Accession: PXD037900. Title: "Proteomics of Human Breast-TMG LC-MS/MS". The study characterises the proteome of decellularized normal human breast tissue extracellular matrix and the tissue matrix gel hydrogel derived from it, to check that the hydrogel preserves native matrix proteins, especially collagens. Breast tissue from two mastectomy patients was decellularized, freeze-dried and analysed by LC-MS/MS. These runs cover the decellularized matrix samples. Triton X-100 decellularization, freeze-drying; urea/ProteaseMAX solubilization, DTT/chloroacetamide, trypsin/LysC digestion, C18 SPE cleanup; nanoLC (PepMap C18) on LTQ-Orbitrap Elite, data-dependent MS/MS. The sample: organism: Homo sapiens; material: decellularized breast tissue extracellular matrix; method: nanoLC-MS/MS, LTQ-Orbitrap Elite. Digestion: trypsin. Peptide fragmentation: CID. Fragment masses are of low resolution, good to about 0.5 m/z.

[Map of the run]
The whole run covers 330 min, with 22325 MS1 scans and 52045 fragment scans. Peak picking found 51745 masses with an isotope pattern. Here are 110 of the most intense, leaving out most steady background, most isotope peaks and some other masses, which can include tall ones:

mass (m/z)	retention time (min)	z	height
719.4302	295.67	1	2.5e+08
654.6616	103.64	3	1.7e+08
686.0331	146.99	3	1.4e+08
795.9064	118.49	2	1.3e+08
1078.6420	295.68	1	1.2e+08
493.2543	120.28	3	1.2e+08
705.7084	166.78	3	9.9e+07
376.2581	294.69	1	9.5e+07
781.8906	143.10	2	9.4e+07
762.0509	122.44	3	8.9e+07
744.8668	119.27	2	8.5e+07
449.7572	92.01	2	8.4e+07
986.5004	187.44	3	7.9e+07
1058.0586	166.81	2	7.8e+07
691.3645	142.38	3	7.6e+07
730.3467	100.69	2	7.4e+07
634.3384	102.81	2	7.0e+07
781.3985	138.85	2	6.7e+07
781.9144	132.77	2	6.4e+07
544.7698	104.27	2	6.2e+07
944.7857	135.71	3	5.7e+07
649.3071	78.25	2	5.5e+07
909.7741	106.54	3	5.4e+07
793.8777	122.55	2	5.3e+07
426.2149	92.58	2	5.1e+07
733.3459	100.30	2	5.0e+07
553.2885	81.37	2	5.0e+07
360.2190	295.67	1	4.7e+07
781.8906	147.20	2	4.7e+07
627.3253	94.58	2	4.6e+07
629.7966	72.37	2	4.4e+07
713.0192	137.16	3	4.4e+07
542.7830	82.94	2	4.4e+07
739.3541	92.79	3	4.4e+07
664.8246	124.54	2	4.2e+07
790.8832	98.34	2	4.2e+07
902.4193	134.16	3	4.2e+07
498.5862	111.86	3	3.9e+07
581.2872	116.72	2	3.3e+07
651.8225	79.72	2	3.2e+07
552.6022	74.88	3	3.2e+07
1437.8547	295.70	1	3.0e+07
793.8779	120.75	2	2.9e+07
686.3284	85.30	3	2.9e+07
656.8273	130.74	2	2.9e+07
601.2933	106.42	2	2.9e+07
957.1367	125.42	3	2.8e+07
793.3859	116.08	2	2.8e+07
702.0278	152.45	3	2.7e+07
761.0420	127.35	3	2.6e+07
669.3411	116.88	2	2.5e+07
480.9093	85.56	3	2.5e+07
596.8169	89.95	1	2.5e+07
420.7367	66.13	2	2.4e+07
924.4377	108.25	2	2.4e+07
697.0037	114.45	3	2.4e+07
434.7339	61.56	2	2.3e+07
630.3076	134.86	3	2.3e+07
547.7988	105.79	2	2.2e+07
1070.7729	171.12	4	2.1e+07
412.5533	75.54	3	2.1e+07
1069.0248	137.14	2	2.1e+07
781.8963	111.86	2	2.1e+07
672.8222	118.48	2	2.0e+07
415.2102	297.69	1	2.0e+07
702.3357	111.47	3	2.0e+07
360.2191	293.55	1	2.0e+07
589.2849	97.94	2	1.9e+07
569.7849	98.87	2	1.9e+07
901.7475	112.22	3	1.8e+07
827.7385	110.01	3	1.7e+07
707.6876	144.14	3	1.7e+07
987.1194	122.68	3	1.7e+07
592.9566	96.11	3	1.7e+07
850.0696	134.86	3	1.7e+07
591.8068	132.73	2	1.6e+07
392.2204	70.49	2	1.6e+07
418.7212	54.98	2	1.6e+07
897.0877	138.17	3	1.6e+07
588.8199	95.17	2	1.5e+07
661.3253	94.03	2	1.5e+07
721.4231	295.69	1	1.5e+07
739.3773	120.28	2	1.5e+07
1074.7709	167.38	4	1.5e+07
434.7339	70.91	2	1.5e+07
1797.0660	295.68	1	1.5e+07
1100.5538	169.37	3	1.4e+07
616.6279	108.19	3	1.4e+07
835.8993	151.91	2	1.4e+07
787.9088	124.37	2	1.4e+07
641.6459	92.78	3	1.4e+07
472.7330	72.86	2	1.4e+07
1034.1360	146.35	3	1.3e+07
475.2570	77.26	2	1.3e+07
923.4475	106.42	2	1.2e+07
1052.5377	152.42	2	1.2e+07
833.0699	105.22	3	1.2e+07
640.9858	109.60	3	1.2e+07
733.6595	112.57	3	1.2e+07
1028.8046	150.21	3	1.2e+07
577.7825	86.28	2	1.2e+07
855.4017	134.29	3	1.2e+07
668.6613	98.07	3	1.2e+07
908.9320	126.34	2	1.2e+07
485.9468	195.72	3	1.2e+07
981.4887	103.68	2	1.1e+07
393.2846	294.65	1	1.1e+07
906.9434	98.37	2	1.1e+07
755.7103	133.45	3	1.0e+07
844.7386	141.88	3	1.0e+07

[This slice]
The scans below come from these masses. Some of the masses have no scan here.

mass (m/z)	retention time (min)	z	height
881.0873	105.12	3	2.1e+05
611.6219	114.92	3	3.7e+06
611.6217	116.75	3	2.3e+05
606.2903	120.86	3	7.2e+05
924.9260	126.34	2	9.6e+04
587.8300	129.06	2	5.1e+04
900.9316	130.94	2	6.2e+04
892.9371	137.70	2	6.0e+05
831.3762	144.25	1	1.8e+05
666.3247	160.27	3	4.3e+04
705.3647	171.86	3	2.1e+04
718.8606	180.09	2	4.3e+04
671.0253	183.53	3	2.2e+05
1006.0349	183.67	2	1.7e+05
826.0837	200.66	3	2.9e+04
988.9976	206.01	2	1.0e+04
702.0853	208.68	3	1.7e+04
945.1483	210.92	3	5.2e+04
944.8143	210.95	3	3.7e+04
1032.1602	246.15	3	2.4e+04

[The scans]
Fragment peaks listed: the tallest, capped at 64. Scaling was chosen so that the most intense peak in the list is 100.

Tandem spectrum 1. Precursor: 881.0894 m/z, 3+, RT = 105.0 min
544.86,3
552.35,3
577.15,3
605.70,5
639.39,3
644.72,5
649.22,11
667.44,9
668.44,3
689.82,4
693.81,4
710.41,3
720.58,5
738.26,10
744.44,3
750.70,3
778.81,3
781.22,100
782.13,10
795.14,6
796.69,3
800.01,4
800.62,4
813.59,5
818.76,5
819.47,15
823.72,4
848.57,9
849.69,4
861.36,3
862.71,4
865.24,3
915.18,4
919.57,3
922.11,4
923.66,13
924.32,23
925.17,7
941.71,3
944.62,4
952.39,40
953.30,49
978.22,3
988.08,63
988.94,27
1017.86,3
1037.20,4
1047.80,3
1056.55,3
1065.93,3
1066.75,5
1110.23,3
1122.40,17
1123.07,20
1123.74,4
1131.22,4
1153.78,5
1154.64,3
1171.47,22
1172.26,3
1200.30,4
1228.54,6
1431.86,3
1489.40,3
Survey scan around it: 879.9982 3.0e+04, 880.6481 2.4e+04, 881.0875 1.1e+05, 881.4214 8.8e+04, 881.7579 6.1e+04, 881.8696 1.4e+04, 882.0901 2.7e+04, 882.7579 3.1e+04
First choice: GEGGPP[Oxidation]GVAGPP[Oxidation]GGSGPAGPP[Oxidation]GP[Oxidation]QGVKGER 0.30
Assigned peaks:
781.22 y26+++
988.08 y22++
952.39 y21++
924.32 y20++
1171.47 y26++
1122.40 y25++
649.22 b8-H2O
738.26 b9
667.44 b8
1153.78 y11
1154.64 y11 13C
1431.86 b18
668.44 b8 13C
1056.55 y10

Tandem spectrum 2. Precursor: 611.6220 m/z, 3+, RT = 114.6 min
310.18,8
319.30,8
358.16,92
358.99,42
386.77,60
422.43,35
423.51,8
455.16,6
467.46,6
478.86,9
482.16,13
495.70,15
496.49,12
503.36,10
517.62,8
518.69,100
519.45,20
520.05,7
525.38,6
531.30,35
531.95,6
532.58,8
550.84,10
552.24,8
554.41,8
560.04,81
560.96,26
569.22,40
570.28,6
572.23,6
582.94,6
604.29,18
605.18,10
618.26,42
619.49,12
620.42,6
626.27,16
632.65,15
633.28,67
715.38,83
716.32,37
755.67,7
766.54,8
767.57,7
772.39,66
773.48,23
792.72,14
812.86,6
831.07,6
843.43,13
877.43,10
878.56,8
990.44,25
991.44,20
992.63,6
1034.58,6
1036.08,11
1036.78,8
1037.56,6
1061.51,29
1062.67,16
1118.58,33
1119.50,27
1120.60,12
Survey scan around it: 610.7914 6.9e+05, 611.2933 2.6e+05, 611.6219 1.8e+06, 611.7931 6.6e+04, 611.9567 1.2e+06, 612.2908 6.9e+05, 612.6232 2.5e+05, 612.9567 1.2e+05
First choice: GPP[Oxidation]GP[Oxidation]MGPPGLAGPP[Oxidation]GESGR 0.15; or GP[Oxidation]P[Oxidation]GPMGPPGLAGPP[Oxidation]GESGR 0.15
Assigned peaks, assuming the first:
358.16 y7++
715.38 y7
560.04 b13++
633.28 y14++
772.39 y8
386.77 y8++
618.26 y6
569.22 b6
716.32 y7 13C
422.43 y9++
531.30 b12++
1118.58 b13
1061.51 b12
1119.50 b13 13C
990.44 b11
773.48 y8 13C
991.44 b11 13C
604.29 y13++
1062.67 b12 13C
626.27 b7
495.70 b11++
843.43 y9
877.43 b10
550.84 b13-H2O++
478.86 y10++
319.30 y3
831.07 y18-H2O++
570.28 b6 13C

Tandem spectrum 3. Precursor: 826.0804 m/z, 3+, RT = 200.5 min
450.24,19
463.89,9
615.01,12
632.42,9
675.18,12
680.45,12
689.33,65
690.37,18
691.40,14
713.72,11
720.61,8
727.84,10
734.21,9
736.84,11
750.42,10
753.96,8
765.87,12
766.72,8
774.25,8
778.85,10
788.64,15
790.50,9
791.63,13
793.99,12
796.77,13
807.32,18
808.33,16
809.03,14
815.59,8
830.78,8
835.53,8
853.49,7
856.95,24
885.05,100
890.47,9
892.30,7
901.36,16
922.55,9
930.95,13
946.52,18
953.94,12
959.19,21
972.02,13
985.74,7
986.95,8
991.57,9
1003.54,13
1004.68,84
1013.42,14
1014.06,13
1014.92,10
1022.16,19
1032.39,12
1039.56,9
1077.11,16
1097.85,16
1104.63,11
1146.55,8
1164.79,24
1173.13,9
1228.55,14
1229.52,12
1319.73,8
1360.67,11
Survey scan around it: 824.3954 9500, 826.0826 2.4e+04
First choice: SYAQPQPLDEVMIGGTVGVVEASK selected as M+1 0.85
Assigned peaks:
885.05 b17-H2O++
1004.68 y20-H2O++
689.33 y7
450.24 b4
946.52 y10
690.37 y7 13C
1228.55 b11
1003.54 y11
972.02 b19++
1229.52 b11 13C
793.99 b15++
680.45 b12++
736.84 b13++
727.84 b13-H2O++
632.42 y6
922.55 b18++
835.53 b16-H2O++

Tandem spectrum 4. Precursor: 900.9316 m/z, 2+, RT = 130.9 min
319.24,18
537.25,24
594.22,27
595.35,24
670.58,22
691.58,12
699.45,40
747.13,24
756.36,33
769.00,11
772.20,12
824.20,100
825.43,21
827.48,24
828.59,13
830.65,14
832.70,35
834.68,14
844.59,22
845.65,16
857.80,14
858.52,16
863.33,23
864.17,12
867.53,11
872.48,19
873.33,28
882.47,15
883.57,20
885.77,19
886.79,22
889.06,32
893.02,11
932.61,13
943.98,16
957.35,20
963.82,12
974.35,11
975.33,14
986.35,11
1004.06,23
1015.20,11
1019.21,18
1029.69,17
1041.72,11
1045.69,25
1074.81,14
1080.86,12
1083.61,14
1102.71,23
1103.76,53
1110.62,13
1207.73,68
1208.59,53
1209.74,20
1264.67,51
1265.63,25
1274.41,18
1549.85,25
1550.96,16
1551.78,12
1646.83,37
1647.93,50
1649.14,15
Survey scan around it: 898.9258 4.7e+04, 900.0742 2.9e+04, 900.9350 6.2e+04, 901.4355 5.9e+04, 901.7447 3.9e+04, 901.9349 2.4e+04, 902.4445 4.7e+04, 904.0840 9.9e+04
First choice: GPPGPMGPP[Oxidation]GLAGPPGESGR 0.70
Assigned peaks:
824.20 y18++
1207.73 y13
1208.59 y13 13C
1264.67 y14
699.45 y7
1646.83 y18
756.36 y8
594.22 b7
1265.63 y14 13C
1549.85 y17
1045.69 b12
537.25 b6
747.13 y16++
827.48 y9
1102.71 b13
872.48 y19++
319.24 y3
1550.96 y17 13C
1110.62 y12
828.59 y9 13C

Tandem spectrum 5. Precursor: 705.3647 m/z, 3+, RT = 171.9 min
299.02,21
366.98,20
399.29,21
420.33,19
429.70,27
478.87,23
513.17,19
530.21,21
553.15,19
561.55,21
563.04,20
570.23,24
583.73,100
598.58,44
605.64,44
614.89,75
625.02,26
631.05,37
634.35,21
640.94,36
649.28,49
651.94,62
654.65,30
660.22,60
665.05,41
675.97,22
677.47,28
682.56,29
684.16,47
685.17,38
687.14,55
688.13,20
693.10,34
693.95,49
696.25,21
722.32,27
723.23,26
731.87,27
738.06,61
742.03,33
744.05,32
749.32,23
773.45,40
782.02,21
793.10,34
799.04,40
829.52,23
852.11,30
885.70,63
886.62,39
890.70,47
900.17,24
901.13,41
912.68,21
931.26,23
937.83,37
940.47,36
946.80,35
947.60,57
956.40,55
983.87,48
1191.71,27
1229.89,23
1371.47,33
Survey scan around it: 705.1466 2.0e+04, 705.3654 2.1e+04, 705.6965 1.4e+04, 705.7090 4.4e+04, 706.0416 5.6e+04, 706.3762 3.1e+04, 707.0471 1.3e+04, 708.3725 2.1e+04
First choice: TTIDVTTNTPLAYQNYVAK selected as M+1 0.90
Assigned peaks:
583.73 y10++
614.89 b12++
885.70 y7
947.60 b9
956.40 y8 or y17++
983.87 b18++
886.62 y7 13C
742.03 y13++
682.56 y12-H2O++
722.32 y6
570.23 b11-H2O++
478.87 y8++
829.52 b8-NH3
530.21 b5
696.25 b13++
634.35 y11++
366.98 b7++

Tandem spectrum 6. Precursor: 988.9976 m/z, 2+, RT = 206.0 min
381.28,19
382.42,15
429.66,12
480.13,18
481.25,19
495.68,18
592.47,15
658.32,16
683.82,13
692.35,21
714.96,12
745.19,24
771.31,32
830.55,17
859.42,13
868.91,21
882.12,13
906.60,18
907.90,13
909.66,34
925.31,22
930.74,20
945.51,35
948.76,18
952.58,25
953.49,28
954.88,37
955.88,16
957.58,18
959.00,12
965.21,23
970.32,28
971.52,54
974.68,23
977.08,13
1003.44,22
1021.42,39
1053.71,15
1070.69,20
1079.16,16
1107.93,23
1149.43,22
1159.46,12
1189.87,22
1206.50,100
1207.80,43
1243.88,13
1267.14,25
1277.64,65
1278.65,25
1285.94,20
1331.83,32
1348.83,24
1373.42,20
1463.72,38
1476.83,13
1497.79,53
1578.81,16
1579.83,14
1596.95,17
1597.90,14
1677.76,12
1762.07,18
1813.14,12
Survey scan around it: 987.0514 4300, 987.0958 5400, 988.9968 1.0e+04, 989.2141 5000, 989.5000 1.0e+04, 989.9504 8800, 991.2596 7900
First choice: IWVDDAAGQDDVLVVSFK 0.99
Assigned peaks:
1206.50 y11
1277.64 y12
1497.79 b14
1021.42 y9
1463.72 y14
771.31 b7
1278.65 y12 13C
1348.83 y13
1003.44 y9-H2O
1149.43 y10
692.35 y6
381.28 y3 or b3-H2O
906.60 y8
480.13 y4
1596.95 b15
1578.81 y15
1597.90 b15 13C
1579.83 y15 13C
1677.76 y16

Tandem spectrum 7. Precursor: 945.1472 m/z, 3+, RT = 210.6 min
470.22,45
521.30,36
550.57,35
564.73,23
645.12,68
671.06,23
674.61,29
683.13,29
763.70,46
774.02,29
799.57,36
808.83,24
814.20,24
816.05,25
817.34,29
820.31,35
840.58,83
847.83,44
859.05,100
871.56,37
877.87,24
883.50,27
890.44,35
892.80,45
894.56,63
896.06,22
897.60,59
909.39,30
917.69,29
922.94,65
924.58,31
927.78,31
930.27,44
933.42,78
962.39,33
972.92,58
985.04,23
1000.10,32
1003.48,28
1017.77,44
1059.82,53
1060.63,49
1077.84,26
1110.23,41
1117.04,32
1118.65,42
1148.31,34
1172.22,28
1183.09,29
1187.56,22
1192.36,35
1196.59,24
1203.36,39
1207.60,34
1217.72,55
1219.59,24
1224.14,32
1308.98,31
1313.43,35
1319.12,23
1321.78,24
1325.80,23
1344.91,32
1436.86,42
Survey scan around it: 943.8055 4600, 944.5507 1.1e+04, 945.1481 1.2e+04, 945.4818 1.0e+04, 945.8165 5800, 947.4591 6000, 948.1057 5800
First choice: GQAIQDYIAQQGLSATALSVQVEGDAAK selected as M+1 0.65
Assigned peaks:
859.05 b17++
972.92 y20++
817.34 y8
1003.48 y10
808.83 y17++
1187.56 y12

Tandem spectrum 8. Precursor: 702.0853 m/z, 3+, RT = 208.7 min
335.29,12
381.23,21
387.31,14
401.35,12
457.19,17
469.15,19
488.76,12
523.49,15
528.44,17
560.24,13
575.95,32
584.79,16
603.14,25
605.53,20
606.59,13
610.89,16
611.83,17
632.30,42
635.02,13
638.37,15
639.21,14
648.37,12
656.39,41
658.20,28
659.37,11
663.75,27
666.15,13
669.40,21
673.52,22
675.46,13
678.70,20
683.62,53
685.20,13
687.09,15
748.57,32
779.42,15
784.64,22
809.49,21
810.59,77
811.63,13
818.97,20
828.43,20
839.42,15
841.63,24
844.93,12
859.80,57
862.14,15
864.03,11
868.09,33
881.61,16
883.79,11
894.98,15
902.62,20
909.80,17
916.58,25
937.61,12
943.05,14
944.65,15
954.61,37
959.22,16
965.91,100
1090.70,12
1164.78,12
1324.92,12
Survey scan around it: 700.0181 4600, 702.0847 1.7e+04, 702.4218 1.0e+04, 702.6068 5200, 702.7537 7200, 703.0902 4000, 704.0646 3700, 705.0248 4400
First choice: VAVNGEVLTAPLVGQGLVIVR 0.90
Assigned peaks:
965.91 b20++
859.80 b18++
632.30 b13++
656.39 y6
954.61 b10
575.95 y11++
841.63 y8
784.64 y7
669.40 b7
387.31 y3
1164.78 b12

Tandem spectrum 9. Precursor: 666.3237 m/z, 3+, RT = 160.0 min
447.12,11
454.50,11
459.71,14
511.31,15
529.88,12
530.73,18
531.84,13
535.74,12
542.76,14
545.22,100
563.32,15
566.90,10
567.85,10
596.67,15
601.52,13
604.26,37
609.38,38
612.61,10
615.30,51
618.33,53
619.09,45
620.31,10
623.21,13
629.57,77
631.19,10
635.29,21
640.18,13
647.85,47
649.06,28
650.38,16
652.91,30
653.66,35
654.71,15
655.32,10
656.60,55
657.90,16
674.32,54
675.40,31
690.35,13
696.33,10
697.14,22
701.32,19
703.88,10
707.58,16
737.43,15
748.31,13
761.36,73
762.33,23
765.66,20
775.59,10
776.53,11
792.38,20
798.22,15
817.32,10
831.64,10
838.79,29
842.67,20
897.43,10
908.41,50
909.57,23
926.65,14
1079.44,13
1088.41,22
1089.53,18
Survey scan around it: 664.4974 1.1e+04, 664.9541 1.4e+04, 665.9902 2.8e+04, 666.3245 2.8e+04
First choice: GSPIHESPLGLFSPEEDGK selected as M+1 0.80
Assigned peaks:
545.22 b11++
761.36 y7
674.32 y6
618.33 b12++ or y17+++
908.41 y8
675.40 y6 13C
909.57 y8 13C
762.33 y7 13C
511.31 y9++
926.65 y17++
459.71 b9++
690.35 b7-H2O

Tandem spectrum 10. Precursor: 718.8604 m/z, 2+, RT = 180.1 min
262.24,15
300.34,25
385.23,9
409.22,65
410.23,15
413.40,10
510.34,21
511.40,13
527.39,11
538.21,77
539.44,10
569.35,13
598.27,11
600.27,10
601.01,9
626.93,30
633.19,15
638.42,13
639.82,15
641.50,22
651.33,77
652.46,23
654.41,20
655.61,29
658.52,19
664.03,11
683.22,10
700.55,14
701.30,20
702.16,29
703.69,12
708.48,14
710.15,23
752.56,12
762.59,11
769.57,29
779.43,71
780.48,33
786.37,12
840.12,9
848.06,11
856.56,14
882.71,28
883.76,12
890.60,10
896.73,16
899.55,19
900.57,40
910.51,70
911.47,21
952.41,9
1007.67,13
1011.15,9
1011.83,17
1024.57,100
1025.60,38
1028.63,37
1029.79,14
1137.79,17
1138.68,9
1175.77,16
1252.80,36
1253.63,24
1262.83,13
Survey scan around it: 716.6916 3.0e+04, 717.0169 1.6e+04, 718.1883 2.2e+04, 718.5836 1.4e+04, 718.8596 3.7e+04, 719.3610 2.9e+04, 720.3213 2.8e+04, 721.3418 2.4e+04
First choice: ALDLNMQLEFSR 0.99
Assigned peaks:
1024.57 y8
538.21 y4
651.33 y5
779.43 y6
910.51 y7
409.22 y3
1025.60 y8 13C
1028.63 b9
1252.80 y10
780.48 y6 13C
626.93 y10++
300.34 b3
1253.63 y10 13C
710.15 precursor-H2O++
652.46 y5 13C
510.34 b5-NH3
911.47 y7 13C
658.52 b6
899.55 b8
1137.79 y9
1175.77 b10
262.24 y2
410.23 y3 13C
1029.79 b9 13C
1262.83 b11
569.35 y9++
786.37 b7
527.39 b5
413.40 b4
1138.68 y9 13C
385.23 a4

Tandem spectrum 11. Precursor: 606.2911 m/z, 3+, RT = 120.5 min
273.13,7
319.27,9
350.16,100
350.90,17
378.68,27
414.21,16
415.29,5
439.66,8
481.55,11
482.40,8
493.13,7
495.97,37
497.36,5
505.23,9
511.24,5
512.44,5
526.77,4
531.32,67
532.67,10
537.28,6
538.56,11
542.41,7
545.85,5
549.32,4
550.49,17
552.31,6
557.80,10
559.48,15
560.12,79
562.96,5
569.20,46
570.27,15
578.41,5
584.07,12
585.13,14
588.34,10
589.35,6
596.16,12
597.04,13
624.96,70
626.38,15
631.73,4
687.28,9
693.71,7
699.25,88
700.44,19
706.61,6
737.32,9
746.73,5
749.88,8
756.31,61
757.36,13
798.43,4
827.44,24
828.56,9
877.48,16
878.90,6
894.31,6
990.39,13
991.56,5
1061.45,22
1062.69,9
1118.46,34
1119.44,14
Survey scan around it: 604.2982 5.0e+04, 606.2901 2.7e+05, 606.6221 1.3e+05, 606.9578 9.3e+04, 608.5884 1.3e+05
First choice: GPP[Oxidation]GP[Oxidation]MGPPGLAGPPGESGR 0.15; or GPP[Oxidation]GPM[Oxidation]GPPGLAGPPGESGR 0.10; or GP[Oxidation]P[Oxidation]GPMGPPGLAGPPGESGR 0.05
Assigned peaks, assuming the first:
350.16 y7++
699.25 y7
560.12 b13++
624.96 y14++
531.32 b12++
756.31 y8
569.20 b6
495.97 b11++
1118.46 b13
378.68 y8++
827.44 y9
1061.45 b12
700.44 y7 13C
414.21 y9++
877.48 b10
570.27 b6 13C
585.13 y6-NH3
1119.44 b13 13C
990.39 b11
757.36 y8 13C
596.16 y13++
828.56 y9 13C
505.23 y5
439.66 b10++
749.88 b17++
991.56 b11 13C
746.73 y16++

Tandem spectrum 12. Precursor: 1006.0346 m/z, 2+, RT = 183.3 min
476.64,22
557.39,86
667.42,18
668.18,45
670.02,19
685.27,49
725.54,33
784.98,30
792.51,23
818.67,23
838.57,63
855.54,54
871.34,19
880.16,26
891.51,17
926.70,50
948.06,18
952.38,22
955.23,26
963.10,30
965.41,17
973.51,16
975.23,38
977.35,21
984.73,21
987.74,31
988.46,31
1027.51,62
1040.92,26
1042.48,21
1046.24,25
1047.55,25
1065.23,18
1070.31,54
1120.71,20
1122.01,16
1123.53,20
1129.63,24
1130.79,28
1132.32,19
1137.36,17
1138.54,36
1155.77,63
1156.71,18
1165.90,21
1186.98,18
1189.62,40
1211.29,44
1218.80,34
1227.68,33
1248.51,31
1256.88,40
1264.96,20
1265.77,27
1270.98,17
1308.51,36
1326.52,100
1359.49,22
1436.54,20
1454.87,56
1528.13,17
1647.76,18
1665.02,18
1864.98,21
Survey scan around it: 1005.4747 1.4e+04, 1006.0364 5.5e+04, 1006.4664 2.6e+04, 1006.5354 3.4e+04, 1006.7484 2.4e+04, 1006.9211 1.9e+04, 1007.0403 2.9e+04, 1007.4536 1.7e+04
First choice: DAQELLSVQTAAVQPLAEK 0.99
Assigned peaks:
1326.52 b13
557.39 y5 or b5
838.57 b8-H2O or y8-NH3
1155.77 y11
1027.51 y10
1454.87 y14
855.54 y8
926.70 y9
685.27 y6
1227.68 b12
984.73 b9
1864.98 b18
667.42 y6-H2O
1665.02 b16

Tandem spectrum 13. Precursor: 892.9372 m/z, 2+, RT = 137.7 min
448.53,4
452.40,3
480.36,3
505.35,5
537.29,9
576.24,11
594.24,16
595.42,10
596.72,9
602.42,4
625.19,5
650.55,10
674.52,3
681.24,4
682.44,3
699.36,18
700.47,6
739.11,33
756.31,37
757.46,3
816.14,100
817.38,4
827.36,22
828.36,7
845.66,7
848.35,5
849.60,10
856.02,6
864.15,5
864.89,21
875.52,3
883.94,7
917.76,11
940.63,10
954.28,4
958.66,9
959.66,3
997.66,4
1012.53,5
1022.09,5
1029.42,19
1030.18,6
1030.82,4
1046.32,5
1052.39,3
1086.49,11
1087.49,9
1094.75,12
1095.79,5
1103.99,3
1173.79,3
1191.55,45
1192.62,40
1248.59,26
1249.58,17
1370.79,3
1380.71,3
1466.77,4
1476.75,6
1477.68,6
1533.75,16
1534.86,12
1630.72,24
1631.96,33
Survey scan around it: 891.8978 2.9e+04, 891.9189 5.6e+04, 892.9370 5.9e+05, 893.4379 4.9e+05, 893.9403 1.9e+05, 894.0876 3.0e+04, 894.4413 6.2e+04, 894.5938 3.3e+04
First choice: GPPGPMGPPGLAGPPGESGR 0.99
Assigned peaks:
816.14 y18++
1191.55 y13
1192.62 y13 13C
756.31 y8
739.11 y16++
1248.59 y14
1630.72 y18
827.36 y9
864.89 y19++
1029.42 b12
699.36 y7
1249.58 y14 13C
594.24 b7
1533.75 y17
1534.86 y17 13C
576.24 b7-H2O
1086.49 b13
940.63 y10 or b11-H2O
537.29 b6
1087.49 b13 13C
596.72 y13++
883.94 precursor-H2O++
1476.75 y16
700.47 y7 13C
1477.68 y16 13C
505.35 y5
1466.77 b17
757.46 y8 13C

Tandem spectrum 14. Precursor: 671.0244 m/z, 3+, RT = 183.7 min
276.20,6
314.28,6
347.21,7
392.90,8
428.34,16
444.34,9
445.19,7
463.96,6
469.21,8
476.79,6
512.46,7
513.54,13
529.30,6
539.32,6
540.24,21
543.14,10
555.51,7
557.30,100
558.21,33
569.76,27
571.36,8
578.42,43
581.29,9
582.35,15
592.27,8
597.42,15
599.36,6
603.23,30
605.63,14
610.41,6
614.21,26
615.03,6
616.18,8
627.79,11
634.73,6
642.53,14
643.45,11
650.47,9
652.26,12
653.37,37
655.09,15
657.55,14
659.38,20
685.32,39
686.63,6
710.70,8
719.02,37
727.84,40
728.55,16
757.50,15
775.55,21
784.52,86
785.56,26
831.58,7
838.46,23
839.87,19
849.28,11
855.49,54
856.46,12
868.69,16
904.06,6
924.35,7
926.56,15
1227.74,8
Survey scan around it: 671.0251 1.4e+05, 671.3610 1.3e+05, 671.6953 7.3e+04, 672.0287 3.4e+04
The same neutral mass as scan 12, at another charge and at about the same time. The peaks in common include scan 12's b12, y6, y8 and y9.
First choice: DAQELLSVQTAAVQPLAEK 0.99
Assigned peaks:
557.30 b5 or y5
784.52 y7
855.49 y8
578.42 y11++
727.84 b14++ or y14++
685.32 y6
653.37 b6-NH3
719.02 b14-H2O++ or y14-H2O++
614.21 b12++
785.56 y7 13C
838.46 b8-H2O or y8-NH3
540.24 b5-NH3 or y5-NH3
775.55 y15-H2O++
868.69 b17++
428.34 y8++
757.50 b7
926.56 y9
655.09 b13-H2O++
849.28 y16++
627.79 y12++
444.34 b4
392.90 y7++
1227.74 b12
347.21 y3
529.30 a5
904.06 y17-H2O++
463.96 y9++
276.20 y2

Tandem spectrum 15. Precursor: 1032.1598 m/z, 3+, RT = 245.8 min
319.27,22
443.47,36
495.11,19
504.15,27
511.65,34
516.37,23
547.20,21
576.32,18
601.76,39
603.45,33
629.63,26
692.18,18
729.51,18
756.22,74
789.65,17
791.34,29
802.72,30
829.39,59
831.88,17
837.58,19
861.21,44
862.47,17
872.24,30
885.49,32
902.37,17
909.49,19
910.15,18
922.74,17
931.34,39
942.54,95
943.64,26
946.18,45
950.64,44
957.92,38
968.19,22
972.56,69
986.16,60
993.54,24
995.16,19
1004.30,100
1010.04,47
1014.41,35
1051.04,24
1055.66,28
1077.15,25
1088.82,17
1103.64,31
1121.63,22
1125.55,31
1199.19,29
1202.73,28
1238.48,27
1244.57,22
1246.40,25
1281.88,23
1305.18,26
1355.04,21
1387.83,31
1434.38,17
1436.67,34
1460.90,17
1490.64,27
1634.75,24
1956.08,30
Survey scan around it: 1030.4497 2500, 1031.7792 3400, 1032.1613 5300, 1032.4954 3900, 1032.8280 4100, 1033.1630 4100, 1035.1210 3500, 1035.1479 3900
First choice: LVQDFVEAEGTNEAMQEFINPLADIGDK selected as M+1 0.90
Assigned peaks:
942.54 y9
946.18 b17++
601.76 y11++
603.45 b5
885.49 b8-NH3
1202.73 y11
1055.66 y10
1490.64 y27++
1238.48 b22++
943.64 y9 13C
1246.40 y23++
1634.75 b15
516.37 b9++
319.27 y3
547.20 y5
902.37 b8
831.88 y15++

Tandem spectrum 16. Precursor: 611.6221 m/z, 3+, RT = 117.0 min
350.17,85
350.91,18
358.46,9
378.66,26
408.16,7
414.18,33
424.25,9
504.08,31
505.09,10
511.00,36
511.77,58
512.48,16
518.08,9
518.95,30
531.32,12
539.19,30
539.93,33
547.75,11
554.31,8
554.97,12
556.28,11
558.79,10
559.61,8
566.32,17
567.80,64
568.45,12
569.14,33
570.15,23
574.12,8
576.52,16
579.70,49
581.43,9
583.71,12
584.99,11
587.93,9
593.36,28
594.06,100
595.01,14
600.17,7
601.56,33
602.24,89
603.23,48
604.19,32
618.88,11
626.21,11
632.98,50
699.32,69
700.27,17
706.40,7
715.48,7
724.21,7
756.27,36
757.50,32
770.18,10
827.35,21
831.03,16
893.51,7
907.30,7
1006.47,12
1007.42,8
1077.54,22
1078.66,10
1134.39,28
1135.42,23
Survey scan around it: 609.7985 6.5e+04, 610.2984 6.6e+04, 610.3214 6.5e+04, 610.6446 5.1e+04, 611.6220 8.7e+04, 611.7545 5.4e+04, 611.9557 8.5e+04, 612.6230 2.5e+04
First choice: GPP[Oxidation]GPM[Oxidation]GPP[Oxidation]GLAGPPGESGR 0.20; or GPP[Oxidation]GP[Oxidation]MGPP[Oxidation]GLAGPPGESGR 0.20; or GP[Oxidation]P[Oxidation]GPMGPP[Oxidation]GLAGPPGESGR 0.20
Assigned peaks, assuming the first:
602.24 y6
350.17 y7++
699.32 y7
567.80 b13++
632.98 y14++
756.27 y8
414.18 y9++
569.14 b6
504.08 b11++
539.19 b12++
1134.39 b13
378.66 y8++
1135.42 b13 13C
1077.54 b12
827.35 y9
700.27 y7 13C
1006.47 b11
556.28 y12++
626.21 b7
558.79 b13-H2O++
1078.66 b12 13C
1007.42 b11 13C
706.40 y15++

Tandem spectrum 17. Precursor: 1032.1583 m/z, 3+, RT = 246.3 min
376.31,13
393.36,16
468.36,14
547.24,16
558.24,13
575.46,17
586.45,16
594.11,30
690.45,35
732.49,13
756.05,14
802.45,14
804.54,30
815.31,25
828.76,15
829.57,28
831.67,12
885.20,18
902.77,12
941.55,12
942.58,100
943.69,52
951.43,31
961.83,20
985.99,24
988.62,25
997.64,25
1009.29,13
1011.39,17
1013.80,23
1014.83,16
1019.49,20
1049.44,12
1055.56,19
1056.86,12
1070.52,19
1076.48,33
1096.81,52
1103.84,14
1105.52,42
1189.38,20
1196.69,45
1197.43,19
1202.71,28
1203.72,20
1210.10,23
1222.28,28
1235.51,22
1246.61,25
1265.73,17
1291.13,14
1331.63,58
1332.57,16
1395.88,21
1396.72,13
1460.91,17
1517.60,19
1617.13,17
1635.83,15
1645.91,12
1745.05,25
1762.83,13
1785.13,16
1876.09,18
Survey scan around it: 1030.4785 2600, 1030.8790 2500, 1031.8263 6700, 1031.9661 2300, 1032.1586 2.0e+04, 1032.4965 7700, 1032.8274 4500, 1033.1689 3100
First choice: LVQDFVEAEGTNEAMQEFINPLADIGDK selected as M+1 0.85
Assigned peaks:
942.58 y9
1331.63 y12 or b24++
943.69 y9 13C
1096.81 y20++
1196.69 y22++
1076.48 b19++
1202.71 y11
1203.72 y11 13C
1055.56 y10
1070.52 b10-H2O
575.46 a5
547.24 y5
1762.83 b16
831.67 y15++ or b7

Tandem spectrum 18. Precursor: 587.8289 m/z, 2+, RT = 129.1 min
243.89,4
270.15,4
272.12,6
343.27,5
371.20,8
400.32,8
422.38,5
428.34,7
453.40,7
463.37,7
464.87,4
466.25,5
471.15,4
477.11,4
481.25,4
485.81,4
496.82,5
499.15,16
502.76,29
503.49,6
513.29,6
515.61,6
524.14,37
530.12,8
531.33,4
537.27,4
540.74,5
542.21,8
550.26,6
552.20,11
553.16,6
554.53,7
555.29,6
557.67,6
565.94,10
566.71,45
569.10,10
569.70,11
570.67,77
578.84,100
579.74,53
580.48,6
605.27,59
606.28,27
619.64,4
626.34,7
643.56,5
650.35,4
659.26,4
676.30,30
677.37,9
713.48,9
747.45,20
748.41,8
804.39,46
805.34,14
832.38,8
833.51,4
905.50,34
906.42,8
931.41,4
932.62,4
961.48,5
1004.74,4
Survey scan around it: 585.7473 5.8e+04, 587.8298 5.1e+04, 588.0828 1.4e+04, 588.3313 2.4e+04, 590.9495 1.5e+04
First choice: VAVTGAAPSVFR 0.99
Assigned peaks:
578.84 precursor-H2O++
605.27 y5
804.39 y8
905.50 y9
676.30 y6
502.76 y10++
606.28 y5 13C
747.45 y7
499.15 b6
805.34 y8 13C
552.20 b7-H2O
677.37 y6 13C
371.20 b4
906.42 y9 13C
748.41 y7 13C
400.32 a5
428.34 b5
343.27 a4
481.25 b6-H2O
270.15 b3

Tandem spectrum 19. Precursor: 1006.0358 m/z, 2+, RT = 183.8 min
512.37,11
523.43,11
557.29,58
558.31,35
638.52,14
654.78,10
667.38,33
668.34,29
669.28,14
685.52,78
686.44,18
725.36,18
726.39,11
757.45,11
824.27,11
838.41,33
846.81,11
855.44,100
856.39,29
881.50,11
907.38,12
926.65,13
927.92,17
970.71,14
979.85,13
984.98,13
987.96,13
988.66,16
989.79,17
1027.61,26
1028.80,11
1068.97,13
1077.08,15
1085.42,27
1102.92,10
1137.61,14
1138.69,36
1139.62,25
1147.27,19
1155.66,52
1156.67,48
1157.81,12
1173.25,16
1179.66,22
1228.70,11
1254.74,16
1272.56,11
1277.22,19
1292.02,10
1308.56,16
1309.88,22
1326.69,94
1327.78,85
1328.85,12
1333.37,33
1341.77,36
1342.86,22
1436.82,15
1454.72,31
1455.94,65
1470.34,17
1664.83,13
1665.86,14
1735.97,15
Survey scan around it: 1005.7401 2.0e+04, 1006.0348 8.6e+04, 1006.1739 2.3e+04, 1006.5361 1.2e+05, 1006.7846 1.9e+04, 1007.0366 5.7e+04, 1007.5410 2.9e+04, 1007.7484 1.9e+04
Same precursor as scan 12 and at about the same time. Recurring here: scan 12's b13, b16, y6, y8, y9, y10 and y11.
First choice: DAQELLSVQTAAVQPLAEK 0.99
Assigned peaks:
855.44 y8
1326.69 b13
1327.78 b13 13C
685.52 y6
557.29 y5 or b5
1155.66 y11
1341.77 y13
667.38 y6-H2O
838.41 b8-H2O
1454.72 b14 or y14
1085.42 b10
1027.61 y10
1342.86 y13 13C
686.44 y6 13C
1254.74 y12
1436.82 y14-H2O or b14-H2O
1735.97 b17
1137.61 y11-H2O
1665.86 b16 13C
1664.83 b16
926.65 y9
757.45 b7
1028.80 y10 13C

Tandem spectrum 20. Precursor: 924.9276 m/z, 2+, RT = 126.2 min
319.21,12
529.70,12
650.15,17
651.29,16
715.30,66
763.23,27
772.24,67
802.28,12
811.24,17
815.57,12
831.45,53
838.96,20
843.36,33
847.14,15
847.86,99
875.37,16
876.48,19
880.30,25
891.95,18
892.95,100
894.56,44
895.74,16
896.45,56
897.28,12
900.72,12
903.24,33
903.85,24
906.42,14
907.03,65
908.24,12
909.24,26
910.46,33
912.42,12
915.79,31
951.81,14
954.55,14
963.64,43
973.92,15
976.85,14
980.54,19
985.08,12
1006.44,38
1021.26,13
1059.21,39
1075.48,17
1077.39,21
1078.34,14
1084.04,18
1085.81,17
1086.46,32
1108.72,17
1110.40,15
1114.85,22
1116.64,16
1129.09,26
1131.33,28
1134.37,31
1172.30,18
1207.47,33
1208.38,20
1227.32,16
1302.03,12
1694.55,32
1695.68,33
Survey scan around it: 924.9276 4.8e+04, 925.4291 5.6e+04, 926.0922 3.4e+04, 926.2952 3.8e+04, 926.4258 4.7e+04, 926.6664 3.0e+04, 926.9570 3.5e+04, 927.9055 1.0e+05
First choice: unknown

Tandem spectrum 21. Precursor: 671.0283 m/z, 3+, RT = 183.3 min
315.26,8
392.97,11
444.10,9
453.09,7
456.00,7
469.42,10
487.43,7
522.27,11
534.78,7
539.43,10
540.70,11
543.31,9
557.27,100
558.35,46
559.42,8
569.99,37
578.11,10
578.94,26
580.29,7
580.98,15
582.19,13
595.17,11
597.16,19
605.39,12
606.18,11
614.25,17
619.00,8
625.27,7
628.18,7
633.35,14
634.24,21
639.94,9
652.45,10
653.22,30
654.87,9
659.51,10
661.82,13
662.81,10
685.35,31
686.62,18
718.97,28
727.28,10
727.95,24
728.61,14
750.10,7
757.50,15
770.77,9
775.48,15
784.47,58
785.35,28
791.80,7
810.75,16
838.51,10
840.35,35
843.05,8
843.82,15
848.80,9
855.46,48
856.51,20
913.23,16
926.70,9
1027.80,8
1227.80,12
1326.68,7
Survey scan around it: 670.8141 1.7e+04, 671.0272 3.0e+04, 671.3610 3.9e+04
The same neutral mass as scan 19, in a different charge state and at about the same time. Shared peaks include scan 19's b7, b13, y6, y8 and y9.
First choice: DAQELLSVQTAAVQPLAEK 0.99
Assigned peaks:
557.27 y5 or b5
784.47 y7
855.46 y8
569.99 b11-H2O++
685.35 y6
785.35 y7 13C
718.97 b14-H2O++ or y14-H2O++
727.95 y14++ or b14++
614.25 b12++
913.23 y17++
757.50 b7
605.39 b12-H2O++
1227.80 b12
392.97 y7++
838.51 y8-NH3 or b8-H2O
444.10 b4
543.31 b10++
926.70 y9
654.87 b13-H2O++
315.26 b3
619.00 y12-H2O++
628.18 y12++
1326.68 b13

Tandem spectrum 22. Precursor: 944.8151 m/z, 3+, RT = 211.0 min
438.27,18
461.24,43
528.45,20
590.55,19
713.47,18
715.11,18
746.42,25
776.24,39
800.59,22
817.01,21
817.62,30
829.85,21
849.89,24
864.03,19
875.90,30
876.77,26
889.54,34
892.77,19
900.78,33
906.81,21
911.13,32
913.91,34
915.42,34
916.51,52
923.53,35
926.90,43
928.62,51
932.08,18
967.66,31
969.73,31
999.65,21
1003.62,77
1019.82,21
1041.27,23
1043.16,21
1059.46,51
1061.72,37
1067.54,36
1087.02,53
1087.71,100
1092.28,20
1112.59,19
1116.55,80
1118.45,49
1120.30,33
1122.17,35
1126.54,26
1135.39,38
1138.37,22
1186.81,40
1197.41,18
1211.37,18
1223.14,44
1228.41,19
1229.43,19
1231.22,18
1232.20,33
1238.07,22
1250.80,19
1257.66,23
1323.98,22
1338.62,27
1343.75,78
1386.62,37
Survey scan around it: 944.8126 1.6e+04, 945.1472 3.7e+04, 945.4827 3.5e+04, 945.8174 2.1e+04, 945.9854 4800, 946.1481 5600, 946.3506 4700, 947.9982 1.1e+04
First choice: GQAIQDYIAQQGLSATALSVQVEGDAAK 0.90
Assigned peaks:
1116.55 y11
1343.75 b27++
1003.62 y10
916.51 y9
461.24 y5
1186.81 b23++
776.24 b7
1386.62 b13
1122.17 b22++
889.54 b8
915.42 b18++
1232.20 y24++
817.62 y8
849.89 b17-H2O++
999.65 b20-H2O++
864.03 y18-H2O++
715.11 y15-H2O++

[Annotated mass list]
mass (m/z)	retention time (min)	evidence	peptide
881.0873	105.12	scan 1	GEGGPP[Oxidation]GVAGPP[Oxidation]GGSGPAGPP[Oxidation]GP[Oxidation]QGVKGER (only a guess)
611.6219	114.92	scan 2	GPP[Oxidation]GP[Oxidation]MGPPGLAGPP[Oxidation]GESGR (only a guess)
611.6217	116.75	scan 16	GPP[Oxidation]GPM[Oxidation]GPP[Oxidation]GLAGPPGESGR (only a guess)
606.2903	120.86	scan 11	GPP[Oxidation]GP[Oxidation]MGPPGLAGPPGESGR (only a guess)
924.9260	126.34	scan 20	unknown
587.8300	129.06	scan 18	VAVTGAAPSVFR
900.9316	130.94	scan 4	GPPGPMGPP[Oxidation]GLAGPPGESGR (uncertain)
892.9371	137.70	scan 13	GPPGPMGPPGLAGPPGESGR
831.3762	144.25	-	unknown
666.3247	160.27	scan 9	GSPIHESPLGLFSPEEDGK selected as M+1 (uncertain)
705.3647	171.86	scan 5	TTIDVTTNTPLAYQNYVAK selected as M+1
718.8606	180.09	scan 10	ALDLNMQLEFSR
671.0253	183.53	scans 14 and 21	DAQELLSVQTAAVQPLAEK
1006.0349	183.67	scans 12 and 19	DAQELLSVQTAAVQPLAEK
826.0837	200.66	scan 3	SYAQPQPLDEVMIGGTVGVVEASK selected as M+1
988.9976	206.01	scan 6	IWVDDAAGQDDVLVVSFK
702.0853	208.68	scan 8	VAVNGEVLTAPLVGQGLVIVR
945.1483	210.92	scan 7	GQAIQDYIAQQGLSATALSVQVEGDAAK selected as M+1 (uncertain)
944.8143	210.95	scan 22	GQAIQDYIAQQGLSATALSVQVEGDAAK
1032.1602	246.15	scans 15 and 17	LVQDFVEAEGTNEAMQEFINPLADIGDK selected as M+1